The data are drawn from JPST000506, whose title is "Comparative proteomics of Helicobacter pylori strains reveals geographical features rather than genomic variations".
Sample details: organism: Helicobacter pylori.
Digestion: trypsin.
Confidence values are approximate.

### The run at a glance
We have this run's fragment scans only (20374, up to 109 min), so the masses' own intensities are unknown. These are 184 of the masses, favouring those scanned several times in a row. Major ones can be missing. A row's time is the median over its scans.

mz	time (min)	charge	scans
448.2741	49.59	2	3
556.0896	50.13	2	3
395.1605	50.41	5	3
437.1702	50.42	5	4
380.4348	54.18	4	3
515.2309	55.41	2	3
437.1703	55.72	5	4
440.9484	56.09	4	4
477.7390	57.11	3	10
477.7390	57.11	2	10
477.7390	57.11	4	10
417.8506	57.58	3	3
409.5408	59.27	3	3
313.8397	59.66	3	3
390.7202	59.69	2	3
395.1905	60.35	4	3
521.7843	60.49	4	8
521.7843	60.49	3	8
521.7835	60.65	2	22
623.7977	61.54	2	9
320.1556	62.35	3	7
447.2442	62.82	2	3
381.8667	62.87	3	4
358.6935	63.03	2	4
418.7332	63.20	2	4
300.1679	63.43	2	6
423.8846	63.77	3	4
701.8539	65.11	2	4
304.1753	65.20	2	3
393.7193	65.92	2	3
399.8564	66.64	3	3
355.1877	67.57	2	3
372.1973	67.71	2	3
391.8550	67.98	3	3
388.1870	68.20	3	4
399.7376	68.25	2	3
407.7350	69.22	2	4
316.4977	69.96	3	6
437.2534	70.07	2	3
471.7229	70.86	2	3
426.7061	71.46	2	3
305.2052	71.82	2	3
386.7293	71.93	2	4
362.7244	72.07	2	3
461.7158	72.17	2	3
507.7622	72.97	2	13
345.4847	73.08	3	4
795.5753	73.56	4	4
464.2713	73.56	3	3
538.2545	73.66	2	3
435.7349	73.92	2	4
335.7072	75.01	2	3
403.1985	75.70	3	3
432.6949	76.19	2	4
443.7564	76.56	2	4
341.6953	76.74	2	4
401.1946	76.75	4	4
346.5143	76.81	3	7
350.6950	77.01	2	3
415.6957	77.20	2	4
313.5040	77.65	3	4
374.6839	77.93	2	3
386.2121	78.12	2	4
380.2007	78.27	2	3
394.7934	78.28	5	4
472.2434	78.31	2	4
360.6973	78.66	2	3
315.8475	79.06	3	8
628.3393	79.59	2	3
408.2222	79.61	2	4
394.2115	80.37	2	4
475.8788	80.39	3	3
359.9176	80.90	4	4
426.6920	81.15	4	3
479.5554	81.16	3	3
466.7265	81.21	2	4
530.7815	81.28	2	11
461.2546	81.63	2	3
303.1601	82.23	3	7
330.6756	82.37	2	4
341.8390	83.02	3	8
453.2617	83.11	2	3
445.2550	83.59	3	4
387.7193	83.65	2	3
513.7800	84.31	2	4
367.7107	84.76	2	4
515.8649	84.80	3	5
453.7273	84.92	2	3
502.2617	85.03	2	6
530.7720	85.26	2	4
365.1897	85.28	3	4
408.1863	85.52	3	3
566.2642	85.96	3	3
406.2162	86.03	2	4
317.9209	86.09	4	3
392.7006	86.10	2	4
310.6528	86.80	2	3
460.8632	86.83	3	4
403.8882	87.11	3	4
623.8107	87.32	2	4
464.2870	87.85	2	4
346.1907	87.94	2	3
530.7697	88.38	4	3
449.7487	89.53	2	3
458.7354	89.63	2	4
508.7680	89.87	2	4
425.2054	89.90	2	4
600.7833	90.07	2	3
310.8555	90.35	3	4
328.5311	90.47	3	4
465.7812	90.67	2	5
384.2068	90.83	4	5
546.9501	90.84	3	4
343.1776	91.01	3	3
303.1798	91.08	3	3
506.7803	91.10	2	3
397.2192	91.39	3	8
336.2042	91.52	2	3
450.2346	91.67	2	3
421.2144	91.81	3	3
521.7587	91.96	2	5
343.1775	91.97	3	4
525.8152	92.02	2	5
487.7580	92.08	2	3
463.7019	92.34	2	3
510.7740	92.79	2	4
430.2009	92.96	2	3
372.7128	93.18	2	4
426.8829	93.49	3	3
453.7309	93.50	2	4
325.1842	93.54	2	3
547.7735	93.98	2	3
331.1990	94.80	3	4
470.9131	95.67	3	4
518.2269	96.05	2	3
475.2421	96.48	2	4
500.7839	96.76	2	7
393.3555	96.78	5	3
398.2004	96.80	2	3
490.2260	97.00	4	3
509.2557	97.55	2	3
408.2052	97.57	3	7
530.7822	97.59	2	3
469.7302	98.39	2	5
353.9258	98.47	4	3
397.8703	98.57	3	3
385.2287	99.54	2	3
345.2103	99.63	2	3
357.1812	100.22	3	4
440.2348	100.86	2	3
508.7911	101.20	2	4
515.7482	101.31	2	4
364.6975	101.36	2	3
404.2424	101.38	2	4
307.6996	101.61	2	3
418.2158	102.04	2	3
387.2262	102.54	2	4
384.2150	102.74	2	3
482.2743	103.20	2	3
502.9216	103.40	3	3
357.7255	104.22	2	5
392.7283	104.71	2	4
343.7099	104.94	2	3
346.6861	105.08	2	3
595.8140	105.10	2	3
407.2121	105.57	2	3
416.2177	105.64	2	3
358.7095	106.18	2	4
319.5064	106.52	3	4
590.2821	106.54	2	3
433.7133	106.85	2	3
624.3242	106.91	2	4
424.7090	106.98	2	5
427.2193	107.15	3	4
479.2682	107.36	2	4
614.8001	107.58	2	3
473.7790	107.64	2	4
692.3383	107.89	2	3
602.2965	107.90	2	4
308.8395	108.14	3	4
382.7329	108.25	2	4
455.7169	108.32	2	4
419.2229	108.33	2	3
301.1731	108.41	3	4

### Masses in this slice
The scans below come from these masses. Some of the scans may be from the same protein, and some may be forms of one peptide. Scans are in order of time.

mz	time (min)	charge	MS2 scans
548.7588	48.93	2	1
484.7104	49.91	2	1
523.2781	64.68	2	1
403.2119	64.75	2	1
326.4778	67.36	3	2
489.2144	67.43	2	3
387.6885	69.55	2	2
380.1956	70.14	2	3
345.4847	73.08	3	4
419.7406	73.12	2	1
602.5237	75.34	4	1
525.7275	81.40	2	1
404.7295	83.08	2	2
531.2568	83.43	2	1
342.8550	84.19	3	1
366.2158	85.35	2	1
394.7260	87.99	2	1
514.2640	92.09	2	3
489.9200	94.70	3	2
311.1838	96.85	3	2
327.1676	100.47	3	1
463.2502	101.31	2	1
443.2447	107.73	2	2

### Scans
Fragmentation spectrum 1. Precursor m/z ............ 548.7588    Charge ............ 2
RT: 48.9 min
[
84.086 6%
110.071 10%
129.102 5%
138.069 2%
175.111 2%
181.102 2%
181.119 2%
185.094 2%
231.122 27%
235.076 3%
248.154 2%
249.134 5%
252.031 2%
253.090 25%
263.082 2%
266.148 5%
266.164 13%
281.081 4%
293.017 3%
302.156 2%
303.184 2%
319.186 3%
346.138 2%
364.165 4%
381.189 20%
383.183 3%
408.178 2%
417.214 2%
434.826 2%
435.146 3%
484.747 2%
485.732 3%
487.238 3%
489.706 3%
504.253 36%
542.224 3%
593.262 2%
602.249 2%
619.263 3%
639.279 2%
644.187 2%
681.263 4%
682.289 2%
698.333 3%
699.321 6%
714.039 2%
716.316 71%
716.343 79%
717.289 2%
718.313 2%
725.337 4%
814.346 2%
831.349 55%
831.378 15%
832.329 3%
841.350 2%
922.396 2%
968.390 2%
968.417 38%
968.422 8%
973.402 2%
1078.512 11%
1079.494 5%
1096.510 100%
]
Hits: {"KHDPDSNQR": "almost certain, 99%"}
Annotation:
417.214  y3
504.253  y4
716.343  y6
831.349  y7
968.417  y8
266.164  b2
381.189  b3
593.262  b5
922.396  b8
602.249  y5-NH3
698.333  y6-H2O
814.346  y7-NH3
248.154  b2-H2O
249.134  b2-NH3
364.165  b3-NH3
1096.510  prec
253.090  int(HD)
110.071  immonium H

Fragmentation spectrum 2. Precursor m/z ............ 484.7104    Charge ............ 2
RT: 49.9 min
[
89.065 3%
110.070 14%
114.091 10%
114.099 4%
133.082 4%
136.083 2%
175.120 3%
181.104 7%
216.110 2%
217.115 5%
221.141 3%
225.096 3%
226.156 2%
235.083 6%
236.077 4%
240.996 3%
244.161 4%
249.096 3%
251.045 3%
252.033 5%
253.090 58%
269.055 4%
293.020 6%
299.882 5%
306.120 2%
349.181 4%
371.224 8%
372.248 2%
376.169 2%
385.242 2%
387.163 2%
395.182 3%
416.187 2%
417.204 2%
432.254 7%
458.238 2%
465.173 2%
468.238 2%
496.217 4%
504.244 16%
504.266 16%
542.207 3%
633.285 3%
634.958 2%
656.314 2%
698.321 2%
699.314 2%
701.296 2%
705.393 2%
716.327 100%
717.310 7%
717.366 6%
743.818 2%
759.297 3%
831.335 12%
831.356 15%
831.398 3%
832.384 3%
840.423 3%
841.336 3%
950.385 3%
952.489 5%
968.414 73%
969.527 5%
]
Compared with scan 1, the neutral mass is about 128.10 Da lighter. Recurring here: that scan's y4, y6 and y7. Shifted by that mass: scan 1's b3 to 253.090 (b2 here), b5 to 465.173 (b4 here).
Hits: {"HDPDSNQR": "highly likely, 90%"}
Annotation:
175.120  y1
504.244  y4
716.327  y6
831.356  y7
416.187  y7^2
253.090  b2
465.173  b4
698.321  y6-H2O
699.314  y6-NH3
235.083  b2-H2O
225.096  a2
968.414  prec
110.070  immonium H

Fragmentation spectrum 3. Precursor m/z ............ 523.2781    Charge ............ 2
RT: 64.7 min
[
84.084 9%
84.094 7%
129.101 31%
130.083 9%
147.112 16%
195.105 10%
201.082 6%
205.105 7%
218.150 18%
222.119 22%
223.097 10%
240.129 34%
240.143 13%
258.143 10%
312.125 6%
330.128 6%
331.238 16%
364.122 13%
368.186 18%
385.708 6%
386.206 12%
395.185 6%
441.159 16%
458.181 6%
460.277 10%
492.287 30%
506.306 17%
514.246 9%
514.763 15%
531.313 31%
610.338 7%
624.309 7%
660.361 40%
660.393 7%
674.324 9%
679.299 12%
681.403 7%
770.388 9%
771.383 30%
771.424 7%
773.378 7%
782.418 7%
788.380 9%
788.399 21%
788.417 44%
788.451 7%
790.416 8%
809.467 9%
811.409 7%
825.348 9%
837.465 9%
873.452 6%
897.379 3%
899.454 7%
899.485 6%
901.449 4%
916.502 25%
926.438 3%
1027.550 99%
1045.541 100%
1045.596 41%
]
Hits: {"EKQEAELAK": "almost certain, 99%"}
Annotation:
147.112  y1
218.150  y2
331.238  y3
460.277  y4
531.313  y5
660.361  y6
788.417  y7
916.502  y8
258.143  b2
386.206  b3
899.454  b8
129.101  y1-H2O
771.383  y7-NH3
385.708  y7-H2O^2
899.485  y8-NH3
368.186  b3-H2O
514.763  prec-NH3^2
330.128  int(EAE)

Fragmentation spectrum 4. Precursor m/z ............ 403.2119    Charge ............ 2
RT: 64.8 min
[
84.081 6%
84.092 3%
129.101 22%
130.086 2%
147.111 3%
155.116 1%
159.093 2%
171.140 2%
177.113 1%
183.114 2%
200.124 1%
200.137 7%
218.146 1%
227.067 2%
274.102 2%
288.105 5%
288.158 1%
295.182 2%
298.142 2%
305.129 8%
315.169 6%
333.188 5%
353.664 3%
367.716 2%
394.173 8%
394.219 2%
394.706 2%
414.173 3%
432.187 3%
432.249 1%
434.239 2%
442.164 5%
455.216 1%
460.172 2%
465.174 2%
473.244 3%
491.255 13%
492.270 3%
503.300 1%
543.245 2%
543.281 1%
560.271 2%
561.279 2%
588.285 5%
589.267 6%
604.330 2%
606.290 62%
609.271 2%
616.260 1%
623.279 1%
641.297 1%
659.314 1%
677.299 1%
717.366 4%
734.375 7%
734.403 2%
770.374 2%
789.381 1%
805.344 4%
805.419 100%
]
Hits: {"AKDGTWK": "almost certain, 99%"}
Annotation:
147.111  y1
333.188  y2
434.239  y3
491.255  y4
606.290  y5
734.375  y6
200.137  b2
315.169  b3
473.244  b5
659.314  b6
129.101  y1-H2O
130.086  y1-NH3
588.285  y5-H2O
589.267  y5-NH3
717.366  y6-NH3
183.114  b2-NH3
298.142  b3-NH3
455.216  b5-H2O
641.297  b6-H2O
394.706  prec-NH3^2
805.419  prec
274.102  int(DGT)
84.081  immonium K-NH3
159.093  immonium W

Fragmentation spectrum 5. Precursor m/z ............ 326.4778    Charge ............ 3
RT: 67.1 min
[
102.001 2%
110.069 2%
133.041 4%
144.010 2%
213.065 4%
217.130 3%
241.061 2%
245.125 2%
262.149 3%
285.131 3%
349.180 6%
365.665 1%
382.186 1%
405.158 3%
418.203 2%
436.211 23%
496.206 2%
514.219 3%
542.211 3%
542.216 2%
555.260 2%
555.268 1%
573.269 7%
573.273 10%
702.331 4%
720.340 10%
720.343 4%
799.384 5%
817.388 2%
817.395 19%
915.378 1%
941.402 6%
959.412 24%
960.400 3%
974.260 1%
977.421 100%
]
Hits: {"C(cam)PFHSSSR": "almost certain, 99%"}
Annotation:
262.149  y2
349.180  y3
436.211  y4
573.273  y5
720.343  y6
817.395  y7
405.158  b3
542.216  b4
245.125  y2-NH3
418.203  y4-H2O
555.260  y5-H2O
702.331  y6-H2O
799.384  y7-H2O
133.041  a1
514.219  a4
977.421  prec
382.186  int(PFH)
110.069  immonium H

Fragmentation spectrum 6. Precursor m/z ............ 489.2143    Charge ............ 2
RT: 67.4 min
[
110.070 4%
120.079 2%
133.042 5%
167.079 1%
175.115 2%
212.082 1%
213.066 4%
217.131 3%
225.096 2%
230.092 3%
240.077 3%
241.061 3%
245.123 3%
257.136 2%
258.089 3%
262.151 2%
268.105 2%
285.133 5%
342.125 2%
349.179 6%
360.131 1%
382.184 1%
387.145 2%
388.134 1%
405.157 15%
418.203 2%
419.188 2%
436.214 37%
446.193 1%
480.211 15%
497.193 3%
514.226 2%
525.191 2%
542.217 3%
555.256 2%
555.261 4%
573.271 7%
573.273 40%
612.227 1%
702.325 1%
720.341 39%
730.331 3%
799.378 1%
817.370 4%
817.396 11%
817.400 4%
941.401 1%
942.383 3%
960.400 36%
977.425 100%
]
The same neutral mass as scan 5, in a different charge state and at about the same time. Recurring here: that scan's b3, b4, y2, y3, y4, y5, y6 and y7.
Hits: {"C(cam)PFHSSSR": "almost certain, 99%"}
Annotation:
262.151  y2
349.179  y3
436.214  y4
573.273  y5
720.341  y6
817.396  y7
258.089  b2
405.157  b3
542.217  b4
245.123  y2-NH3
418.203  y4-H2O
419.188  y4-NH3
555.261  y5-H2O
702.325  y6-H2O
799.378  y7-H2O
240.077  b2-H2O
387.145  b3-H2O
133.042  a1
230.092  a2
480.211  prec-H2O^2
977.425  prec
225.096  int(HS)
285.133  int(FH)
382.184  int(PFH)
110.070  immonium H
120.079  immonium F

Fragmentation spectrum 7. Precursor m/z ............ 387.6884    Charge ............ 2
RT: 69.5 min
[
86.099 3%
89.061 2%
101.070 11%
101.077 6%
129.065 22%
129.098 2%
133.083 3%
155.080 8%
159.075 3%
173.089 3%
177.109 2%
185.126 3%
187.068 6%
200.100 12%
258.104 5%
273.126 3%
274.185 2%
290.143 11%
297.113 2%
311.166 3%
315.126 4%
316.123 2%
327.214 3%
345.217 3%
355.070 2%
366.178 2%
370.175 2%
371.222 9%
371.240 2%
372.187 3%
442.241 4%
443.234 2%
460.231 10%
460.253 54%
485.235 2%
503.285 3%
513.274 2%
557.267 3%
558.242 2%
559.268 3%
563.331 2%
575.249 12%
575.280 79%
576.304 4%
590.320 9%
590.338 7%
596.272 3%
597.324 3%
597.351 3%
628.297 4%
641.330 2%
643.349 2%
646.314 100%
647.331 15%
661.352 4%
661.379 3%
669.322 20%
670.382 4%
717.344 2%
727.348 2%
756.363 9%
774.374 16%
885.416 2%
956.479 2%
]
Hits: {"GAADAVRD": "almost certain, 99%"}
Annotation:
290.143  y2
460.253  y4
575.280  y5
646.314  y6
717.344  y7
129.065  b2
200.100  b3
315.126  b4
485.235  b6
641.330  b7
372.187  y3-NH3
442.241  y4-H2O
557.267  y5-H2O
558.242  y5-NH3
628.297  y6-H2O
297.113  b4-H2O
101.070  a2
774.374  prec
159.075  int(AD-CO)
187.068  int(AD)
258.104  int(AAD)
327.214  int(AVR)

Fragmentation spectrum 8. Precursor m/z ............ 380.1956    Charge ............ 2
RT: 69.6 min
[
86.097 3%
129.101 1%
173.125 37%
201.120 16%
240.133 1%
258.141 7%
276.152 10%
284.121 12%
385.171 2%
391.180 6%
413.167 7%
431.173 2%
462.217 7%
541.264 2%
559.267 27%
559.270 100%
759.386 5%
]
Hits: {"SLPADEK": "almost certain, 99%"}
Annotation:
276.152  y2
391.180  y3
462.217  y4
559.270  y5
201.120  b2
129.101  y1-H2O
258.141  y2-H2O
541.264  y5-H2O
173.125  a2
759.386  prec
284.121  int(PAD)
413.167  int(PADE)
86.097  immonium L/I

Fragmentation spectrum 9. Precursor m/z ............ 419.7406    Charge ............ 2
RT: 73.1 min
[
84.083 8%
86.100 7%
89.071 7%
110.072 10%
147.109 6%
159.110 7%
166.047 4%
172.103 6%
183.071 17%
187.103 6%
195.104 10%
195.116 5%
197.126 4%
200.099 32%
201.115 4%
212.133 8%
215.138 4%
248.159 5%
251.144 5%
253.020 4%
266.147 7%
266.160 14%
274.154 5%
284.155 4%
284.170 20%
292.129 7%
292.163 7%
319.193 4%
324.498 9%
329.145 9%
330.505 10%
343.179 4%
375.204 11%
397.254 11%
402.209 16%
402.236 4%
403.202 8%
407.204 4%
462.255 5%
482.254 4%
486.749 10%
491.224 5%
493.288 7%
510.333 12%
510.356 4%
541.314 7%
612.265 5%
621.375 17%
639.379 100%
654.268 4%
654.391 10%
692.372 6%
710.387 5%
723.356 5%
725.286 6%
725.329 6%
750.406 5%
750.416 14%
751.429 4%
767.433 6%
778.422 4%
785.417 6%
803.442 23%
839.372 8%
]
Hits: {"AQEIIHK": "almost certain, 99%"}
Annotation:
147.109  y1
284.170  y2
397.254  y3
510.333  y4
639.379  y5
767.433  y6
200.099  b2
329.145  b3
692.372  b6
266.160  y2-H2O
621.375  y5-H2O
750.416  y6-NH3
110.072  immonium H

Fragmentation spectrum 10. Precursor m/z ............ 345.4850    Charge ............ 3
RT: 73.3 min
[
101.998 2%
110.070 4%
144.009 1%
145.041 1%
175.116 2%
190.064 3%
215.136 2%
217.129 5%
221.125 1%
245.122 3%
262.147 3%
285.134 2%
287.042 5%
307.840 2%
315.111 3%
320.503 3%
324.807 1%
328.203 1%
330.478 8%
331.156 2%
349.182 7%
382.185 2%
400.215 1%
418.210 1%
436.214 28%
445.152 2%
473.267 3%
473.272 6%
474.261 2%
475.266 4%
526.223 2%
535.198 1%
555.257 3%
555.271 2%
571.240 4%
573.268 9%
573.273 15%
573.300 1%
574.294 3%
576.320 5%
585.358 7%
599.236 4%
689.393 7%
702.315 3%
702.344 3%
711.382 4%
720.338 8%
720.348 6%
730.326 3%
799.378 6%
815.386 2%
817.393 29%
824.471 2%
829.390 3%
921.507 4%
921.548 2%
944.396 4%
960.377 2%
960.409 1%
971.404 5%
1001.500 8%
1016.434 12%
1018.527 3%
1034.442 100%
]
Compared with scan 6, this peptide measures about 57.02 Da heavier. Recurring here: scan 6's y2, y3, y4, y5, y6 and y7. Shifted by that mass: that scan's b2 to 315.111, b4 to 599.236.
Hits: {"(cam)-C(cam)PFHSSSR": "highly likely, 90%"}
Annotation:
175.116  y1
262.147  y2
349.182  y3
436.214  y4
573.273  y5
720.338  y6
817.393  y7
315.111  b2
599.236  b4
245.122  y2-NH3
555.257  y5-H2O
799.378  y7-H2O
190.064  a1
571.240  a4
1034.442  prec
382.185  int(PFH)
110.070  immonium H

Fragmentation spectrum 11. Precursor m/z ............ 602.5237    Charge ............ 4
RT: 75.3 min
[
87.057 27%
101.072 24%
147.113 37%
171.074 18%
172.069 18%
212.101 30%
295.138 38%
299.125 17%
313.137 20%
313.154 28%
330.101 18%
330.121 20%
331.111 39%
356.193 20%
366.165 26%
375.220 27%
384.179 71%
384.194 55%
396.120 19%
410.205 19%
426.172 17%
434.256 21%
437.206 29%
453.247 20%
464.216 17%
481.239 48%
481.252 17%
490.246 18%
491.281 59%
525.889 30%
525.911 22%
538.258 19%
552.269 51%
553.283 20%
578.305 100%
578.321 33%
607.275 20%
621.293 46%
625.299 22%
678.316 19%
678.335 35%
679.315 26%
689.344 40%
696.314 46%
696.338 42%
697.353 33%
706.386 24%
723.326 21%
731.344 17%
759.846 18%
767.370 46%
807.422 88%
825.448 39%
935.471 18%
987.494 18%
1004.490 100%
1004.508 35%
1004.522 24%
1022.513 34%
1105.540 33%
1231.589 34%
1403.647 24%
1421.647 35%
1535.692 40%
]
Hits: unassigned

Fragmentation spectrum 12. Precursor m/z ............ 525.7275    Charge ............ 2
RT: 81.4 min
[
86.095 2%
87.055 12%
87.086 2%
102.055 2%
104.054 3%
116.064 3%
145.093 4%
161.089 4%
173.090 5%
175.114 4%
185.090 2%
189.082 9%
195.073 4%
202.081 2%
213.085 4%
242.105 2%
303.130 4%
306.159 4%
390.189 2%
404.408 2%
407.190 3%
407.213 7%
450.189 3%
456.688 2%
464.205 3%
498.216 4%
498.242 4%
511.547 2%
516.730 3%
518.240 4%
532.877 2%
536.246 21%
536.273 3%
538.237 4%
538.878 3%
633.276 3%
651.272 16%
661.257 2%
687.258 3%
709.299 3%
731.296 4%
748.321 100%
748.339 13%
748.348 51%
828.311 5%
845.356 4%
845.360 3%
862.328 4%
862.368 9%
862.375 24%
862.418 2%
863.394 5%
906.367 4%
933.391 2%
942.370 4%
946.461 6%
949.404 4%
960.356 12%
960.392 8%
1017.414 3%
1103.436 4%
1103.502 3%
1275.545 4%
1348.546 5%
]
Hits: {"TSNPDETMR": "almost certain, 99%"}
Annotation:
306.159  y2
407.213  y3
536.246  y4
651.272  y5
748.321  y6
862.375  y7
949.404  y8
303.130  b3
518.240  y4-H2O
633.276  y5-H2O
731.296  y6-NH3
845.356  y7-NH3
516.730  prec-H2O^2
202.081  int(SN)
213.085  int(PD)
87.055  immonium N
102.055  immonium E
104.054  immonium M

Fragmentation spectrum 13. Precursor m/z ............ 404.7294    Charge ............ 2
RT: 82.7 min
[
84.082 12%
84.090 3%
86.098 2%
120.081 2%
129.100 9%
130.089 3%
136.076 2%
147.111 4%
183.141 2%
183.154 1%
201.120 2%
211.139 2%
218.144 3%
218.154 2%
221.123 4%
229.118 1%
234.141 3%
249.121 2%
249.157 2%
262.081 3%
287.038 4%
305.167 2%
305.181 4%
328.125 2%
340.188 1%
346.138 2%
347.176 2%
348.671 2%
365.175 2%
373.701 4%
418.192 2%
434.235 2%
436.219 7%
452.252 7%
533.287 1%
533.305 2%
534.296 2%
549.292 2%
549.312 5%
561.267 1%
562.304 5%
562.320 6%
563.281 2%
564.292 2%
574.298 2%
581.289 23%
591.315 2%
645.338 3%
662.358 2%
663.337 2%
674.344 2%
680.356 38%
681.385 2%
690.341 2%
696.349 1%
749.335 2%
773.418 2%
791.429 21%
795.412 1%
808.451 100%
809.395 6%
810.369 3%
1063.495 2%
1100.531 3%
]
Hits: {"KVEFSAK": "almost certain, 99%"}
Annotation:
147.111  y1
218.154  y2
305.181  y3
452.252  y4
581.289  y5
680.356  y6
591.315  b5
662.358  b6
130.089  y1-NH3
201.120  y2-NH3
434.235  y4-H2O
563.281  y5-H2O
663.337  y6-NH3
340.188  b3-NH3
574.298  b5-NH3
84.082  immonium K-NH3
120.081  immonium F

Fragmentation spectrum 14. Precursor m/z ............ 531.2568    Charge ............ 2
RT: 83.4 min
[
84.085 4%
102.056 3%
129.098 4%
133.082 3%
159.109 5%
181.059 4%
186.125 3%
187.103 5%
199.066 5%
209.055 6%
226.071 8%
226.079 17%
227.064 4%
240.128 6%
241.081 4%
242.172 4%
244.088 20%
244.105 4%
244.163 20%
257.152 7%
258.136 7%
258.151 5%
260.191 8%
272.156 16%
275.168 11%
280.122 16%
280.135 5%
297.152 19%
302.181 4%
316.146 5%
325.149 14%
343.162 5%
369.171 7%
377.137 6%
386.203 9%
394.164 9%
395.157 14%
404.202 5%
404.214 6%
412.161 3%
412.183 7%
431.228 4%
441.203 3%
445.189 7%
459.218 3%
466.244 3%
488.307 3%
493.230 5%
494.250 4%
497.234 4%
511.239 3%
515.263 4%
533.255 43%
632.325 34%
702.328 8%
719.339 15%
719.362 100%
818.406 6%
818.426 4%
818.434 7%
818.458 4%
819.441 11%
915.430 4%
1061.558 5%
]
Hits: {"ENVSVEEQK": "almost certain, 99%"}
Annotation:
275.168  y2
404.214  y3
533.255  y4
632.325  y5
719.362  y6
818.426  y7
343.162  b3
386.203  y3-H2O
702.328  y6-NH3
226.079  b2-H2O
227.064  b2-NH3
325.149  b3-H2O
412.183  b4-H2O
102.056  a1

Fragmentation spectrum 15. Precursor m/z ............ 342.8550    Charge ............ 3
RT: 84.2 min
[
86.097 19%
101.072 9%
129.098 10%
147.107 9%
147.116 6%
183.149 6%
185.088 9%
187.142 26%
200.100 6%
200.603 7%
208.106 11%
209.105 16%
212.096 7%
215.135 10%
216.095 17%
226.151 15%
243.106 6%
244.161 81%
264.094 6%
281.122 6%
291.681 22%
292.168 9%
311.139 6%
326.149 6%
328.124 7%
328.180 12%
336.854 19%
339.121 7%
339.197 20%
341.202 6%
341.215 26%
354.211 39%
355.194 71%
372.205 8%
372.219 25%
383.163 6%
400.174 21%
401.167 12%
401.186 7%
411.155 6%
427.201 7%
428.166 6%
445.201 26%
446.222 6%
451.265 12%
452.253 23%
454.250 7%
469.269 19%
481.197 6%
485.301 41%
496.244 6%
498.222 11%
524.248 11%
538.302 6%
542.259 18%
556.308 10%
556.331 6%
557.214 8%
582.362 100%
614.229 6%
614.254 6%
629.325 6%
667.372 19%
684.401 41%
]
Hits: {"TNQTPIQPK": "almost certain, 99%"}
Annotation:
244.161  y2
372.219  y3
485.301  y4
582.362  y5
291.681  y5^2
216.095  b2
445.201  b4
542.259  b5
226.151  y2-H2O
354.211  y3-H2O
355.194  y3-NH3
454.250  y8-H2O^2
326.149  b3-H2O
427.201  b4-H2O
428.166  b4-NH3
524.248  b5-H2O
336.854  prec-H2O^3
243.106  int(NQ)
339.197  int(PIQ)
86.097  immonium L/I

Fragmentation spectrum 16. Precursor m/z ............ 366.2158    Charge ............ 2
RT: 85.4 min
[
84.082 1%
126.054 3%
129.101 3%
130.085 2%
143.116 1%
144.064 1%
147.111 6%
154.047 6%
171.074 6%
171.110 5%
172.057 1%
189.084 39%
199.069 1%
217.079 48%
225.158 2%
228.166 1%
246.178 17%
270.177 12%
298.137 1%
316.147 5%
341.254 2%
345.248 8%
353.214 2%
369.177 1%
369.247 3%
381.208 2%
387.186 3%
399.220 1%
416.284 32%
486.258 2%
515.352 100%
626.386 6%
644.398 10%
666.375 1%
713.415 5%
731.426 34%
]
Hits: {"SEVAVVK": "almost certain, 99%"}
Annotation:
147.111  y1
246.178  y2
345.248  y3
416.284  y4
515.352  y5
644.398  y6
217.079  b2
316.147  b3
387.186  b4
486.258  b5
129.101  y1-H2O
130.085  y1-NH3
626.386  y6-H2O
199.069  b2-H2O
298.137  b3-H2O
369.177  b4-H2O
189.084  a2
731.426  prec
143.116  int(VA-CO)
171.110  int(VA)
270.177  int(VAV)
369.247  int(VAVV)
399.220  int(EVAV)

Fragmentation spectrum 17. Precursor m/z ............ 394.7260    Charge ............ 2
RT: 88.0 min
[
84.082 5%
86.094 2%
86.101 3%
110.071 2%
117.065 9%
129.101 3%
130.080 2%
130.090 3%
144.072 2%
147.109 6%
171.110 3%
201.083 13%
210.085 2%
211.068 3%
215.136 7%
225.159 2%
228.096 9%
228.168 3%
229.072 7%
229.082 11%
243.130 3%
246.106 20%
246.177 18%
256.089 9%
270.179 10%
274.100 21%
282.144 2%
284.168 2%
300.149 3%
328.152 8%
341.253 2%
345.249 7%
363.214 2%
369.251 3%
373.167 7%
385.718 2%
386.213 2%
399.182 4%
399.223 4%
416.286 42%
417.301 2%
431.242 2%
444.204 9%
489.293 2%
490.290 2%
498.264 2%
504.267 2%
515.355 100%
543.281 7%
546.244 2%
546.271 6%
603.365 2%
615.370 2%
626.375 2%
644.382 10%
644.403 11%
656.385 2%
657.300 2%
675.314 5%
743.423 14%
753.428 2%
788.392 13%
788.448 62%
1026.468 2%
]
Against scan 16, the neutral mass is about 57.02 Da heavier. The peaks in common include that scan's y2, y3, y4, y5 and y6. Shifted by that mass: that scan's b2 to 274.100, b3 to 373.167, b4 to 444.204, b5 to 543.281.
Hits: {"(cam)-SEVAVVK": "highly likely, 85%"}
Annotation:
246.177  y2
345.249  y3
416.286  y4
515.355  y5
644.403  y6
274.100  b2
373.167  b3
444.204  b4
543.281  b5
129.101  y1-H2O
626.375  y6-H2O
256.089  b2-H2O
117.065  a1
246.106  a2
385.718  prec-H2O^2
386.213  prec-NH3^2
788.448  prec
270.179  int(VAV)
369.251  int(VAVV)
399.223  int(EVAV)

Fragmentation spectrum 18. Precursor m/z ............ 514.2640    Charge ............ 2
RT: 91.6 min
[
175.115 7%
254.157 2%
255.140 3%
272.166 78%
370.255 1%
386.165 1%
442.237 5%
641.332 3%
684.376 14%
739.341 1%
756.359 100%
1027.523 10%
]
Hits: {"GAADAVRDPR": "highly likely, 90%"}
Annotation:
386.165  b5
641.332  b7
756.359  b8
255.140  y2-NH3
739.341  b8-NH3
1027.523  prec

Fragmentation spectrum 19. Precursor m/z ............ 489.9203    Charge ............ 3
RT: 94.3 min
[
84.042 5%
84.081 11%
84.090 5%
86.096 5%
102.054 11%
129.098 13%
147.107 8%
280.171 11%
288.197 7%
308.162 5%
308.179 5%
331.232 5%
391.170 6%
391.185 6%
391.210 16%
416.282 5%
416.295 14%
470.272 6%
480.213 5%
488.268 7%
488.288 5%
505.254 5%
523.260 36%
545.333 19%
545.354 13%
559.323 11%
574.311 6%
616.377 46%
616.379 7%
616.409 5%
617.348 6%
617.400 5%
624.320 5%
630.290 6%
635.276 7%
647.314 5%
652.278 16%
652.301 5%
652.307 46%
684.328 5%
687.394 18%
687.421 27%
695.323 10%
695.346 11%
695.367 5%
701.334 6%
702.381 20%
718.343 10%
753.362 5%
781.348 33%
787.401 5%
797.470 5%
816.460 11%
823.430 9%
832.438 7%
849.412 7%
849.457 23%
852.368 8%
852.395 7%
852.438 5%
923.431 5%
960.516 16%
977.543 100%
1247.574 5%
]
Hits: {"(cam)-HLTNEEAAEIRK": "about even, 55%", "H(cam)LTNEEAAEIRK": "less likely, 15%"}
Annotation under the best match:
416.295  y3
545.333  y4
616.377  y5
687.421  y6
816.460  y7
523.260  b4
652.307  b5
781.348  b6
391.170  b6^2
852.395  b7
923.431  b8
391.210  b3-H2O
505.254  b4-H2O
635.276  b5-NH3
470.272  int(AEIR)
84.081  immonium K-NH3
86.096  immonium L/I
102.054  immonium E

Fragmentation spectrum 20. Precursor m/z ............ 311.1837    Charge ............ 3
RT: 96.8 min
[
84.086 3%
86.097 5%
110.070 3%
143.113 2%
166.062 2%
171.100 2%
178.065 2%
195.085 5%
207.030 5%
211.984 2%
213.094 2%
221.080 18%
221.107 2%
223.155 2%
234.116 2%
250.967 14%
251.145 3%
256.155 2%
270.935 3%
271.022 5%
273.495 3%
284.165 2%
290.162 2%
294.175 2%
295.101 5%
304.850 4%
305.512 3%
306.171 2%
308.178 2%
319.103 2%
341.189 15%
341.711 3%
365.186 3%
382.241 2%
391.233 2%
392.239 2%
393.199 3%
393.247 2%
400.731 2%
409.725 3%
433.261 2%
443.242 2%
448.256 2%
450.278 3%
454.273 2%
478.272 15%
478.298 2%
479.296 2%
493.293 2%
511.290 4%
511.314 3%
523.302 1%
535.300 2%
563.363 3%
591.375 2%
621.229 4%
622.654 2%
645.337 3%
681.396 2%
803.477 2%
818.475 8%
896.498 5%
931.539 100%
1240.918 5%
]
Hits: {"KPVGTGPFK selected as M+1": "less likely, 35%"}
Annotation:
391.233  y3
448.256  y4
382.241  b4
304.850  prec-H2O^3

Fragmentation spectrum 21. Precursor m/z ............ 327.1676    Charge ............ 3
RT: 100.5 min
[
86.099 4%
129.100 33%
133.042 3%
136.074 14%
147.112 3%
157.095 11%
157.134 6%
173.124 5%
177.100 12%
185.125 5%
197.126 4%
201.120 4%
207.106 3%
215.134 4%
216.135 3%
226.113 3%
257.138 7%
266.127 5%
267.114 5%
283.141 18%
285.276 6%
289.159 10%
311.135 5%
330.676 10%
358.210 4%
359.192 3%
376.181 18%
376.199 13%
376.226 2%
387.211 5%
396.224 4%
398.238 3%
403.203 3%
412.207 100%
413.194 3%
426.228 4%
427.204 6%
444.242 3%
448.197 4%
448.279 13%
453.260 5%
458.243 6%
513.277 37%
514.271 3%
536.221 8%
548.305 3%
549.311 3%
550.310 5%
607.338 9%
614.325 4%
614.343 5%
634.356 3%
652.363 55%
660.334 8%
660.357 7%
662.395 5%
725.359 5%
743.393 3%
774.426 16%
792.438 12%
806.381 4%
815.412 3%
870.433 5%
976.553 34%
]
Hits: {"GVYFHQTK": "almost certain, 98%"}
Annotation:
147.112  y1
376.226  y3
513.277  y4
257.138  y4^2
660.357  y5
330.676  y5^2
412.207  y6^2
157.095  b2
358.210  y3-H2O
359.192  y3-NH3
806.381  y6-NH3
403.203  y6-H2O^2
129.100  a2
413.194  int(FHQ)
448.197  int(YFH)
136.074  immonium Y

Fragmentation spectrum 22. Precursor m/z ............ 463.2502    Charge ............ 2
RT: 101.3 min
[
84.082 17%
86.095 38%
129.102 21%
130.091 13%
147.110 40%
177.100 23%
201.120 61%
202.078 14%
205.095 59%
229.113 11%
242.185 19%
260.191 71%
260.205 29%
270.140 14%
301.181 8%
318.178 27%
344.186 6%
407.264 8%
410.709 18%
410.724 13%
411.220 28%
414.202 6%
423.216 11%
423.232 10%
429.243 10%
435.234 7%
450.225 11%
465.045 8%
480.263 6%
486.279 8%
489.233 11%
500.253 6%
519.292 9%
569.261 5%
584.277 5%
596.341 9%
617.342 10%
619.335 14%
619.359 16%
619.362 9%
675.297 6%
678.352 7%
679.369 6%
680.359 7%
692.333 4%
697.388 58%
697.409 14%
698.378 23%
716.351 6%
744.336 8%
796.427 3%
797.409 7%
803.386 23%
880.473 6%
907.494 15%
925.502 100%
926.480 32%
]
Hits: {"DITK(cam)YTK": "more likely than not, 75%"}
Annotation:
411.220  y3
596.341  y4
697.388  y5
678.352  b5
129.102  y1-H2O
679.369  y5-H2O
680.359  y5-NH3
201.120  a2
925.502  prec
84.082  immonium K-NH3
86.095  immonium L/I

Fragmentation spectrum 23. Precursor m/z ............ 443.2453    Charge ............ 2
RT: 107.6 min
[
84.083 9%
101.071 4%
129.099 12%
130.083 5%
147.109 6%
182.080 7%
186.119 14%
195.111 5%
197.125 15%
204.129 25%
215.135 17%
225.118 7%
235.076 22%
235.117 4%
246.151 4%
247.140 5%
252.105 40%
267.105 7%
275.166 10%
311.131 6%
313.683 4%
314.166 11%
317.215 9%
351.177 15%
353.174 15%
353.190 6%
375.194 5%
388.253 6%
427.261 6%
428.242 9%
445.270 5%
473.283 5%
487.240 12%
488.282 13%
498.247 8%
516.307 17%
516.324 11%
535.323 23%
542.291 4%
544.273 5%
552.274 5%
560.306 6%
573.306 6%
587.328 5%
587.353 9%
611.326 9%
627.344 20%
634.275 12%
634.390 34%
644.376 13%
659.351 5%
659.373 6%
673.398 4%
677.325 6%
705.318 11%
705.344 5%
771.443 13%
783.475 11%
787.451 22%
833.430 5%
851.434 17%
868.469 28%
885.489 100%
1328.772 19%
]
Hits: {"NHVFLAGK": "almost certain, 99%"}
Annotation:
388.253  y4
535.323  y5
634.390  y6
771.443  y7
252.105  b2
351.177  b3
498.247  b4
611.326  b5
186.119  y4-NH3^2
885.489  prec

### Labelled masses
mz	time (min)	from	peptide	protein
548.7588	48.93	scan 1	KHDPDSNQR	a variant or close relative of katA
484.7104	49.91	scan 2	HDPDSNQR	a variant or close relative of katA
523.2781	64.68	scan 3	EKQEAELAK	cag3
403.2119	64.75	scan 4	AKDGTWK	rpmF
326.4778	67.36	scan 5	C(cam)PFHSSSR	katA
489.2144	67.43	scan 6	C(cam)PFHSSSR	katA
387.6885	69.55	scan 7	GAADAVRD	a variant or close relative of katA
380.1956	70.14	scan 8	SLPADEK	katA
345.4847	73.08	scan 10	(cam)-C(cam)PFHSSSR	katA
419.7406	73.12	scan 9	AQEIIHK	ABC transporter substrate-binding protein (A0A7K1NYG6)
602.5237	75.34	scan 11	unknown	-
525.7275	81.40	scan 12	TSNPDETMR	cag3
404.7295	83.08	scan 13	KVEFSAK	ABC transporter substrate-binding protein (A0A7K1NYG6)
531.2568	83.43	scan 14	ENVSVEEQK	a variant or close relative of ABC transporter substrate-binding protein (A0A7K1NYG6)
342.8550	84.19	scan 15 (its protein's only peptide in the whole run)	TNQTPIQPK	DUF874 family protein (A0A7G1HNC6) (rests on one peptide)
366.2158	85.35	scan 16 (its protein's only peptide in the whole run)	SEVAVVK	Uncharacterized protein (A0A7G1HNH2) (rests on one peptide)
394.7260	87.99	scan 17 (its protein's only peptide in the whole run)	(cam)-SEVAVVK	Uncharacterized protein (A0A7G1HNH2) (rests on one peptide)
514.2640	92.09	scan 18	GAADAVRDPR	a variant or close relative of katA
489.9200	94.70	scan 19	(cam)-HLTNEEAAEIRK (uncertain)	a variant or close relative of katA, if the peptide is right
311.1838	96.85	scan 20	KPVGTGPFK selected as M+1 (only a guess)	ABC transporter substrate-binding protein (A0A7K1NYG6), if the peptide is right
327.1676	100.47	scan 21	GVYFHQTK	ABC transporter substrate-binding protein (A0A7K1NYG6)
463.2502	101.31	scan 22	DITK(cam)YTK (uncertain)	katA, if the peptide is right
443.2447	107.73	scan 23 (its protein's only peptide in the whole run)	NHVFLAGK	dapF (rests on one peptide)

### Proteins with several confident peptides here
- Scans 1, 2, 5, 6, 7, 8, 10 and 18: 6 peptides of Catalase (katA, P77872) or of its close relatives. Scans 19 and 22 may belong here too.
- Scans 3 and 12: 2 peptides of Cag pathogenicity island protein 3 (cag3, A0A2Z5VEI8). These scans cover residues 311-319 and 357-365 of its 481 residues.
- Scans 9, 13, 14 and 21: 4 peptides of ABC transporter substrate-binding protein (F7218_00975, A0A7K1NYG6) or of its close relatives. Scan 20 may belong here too.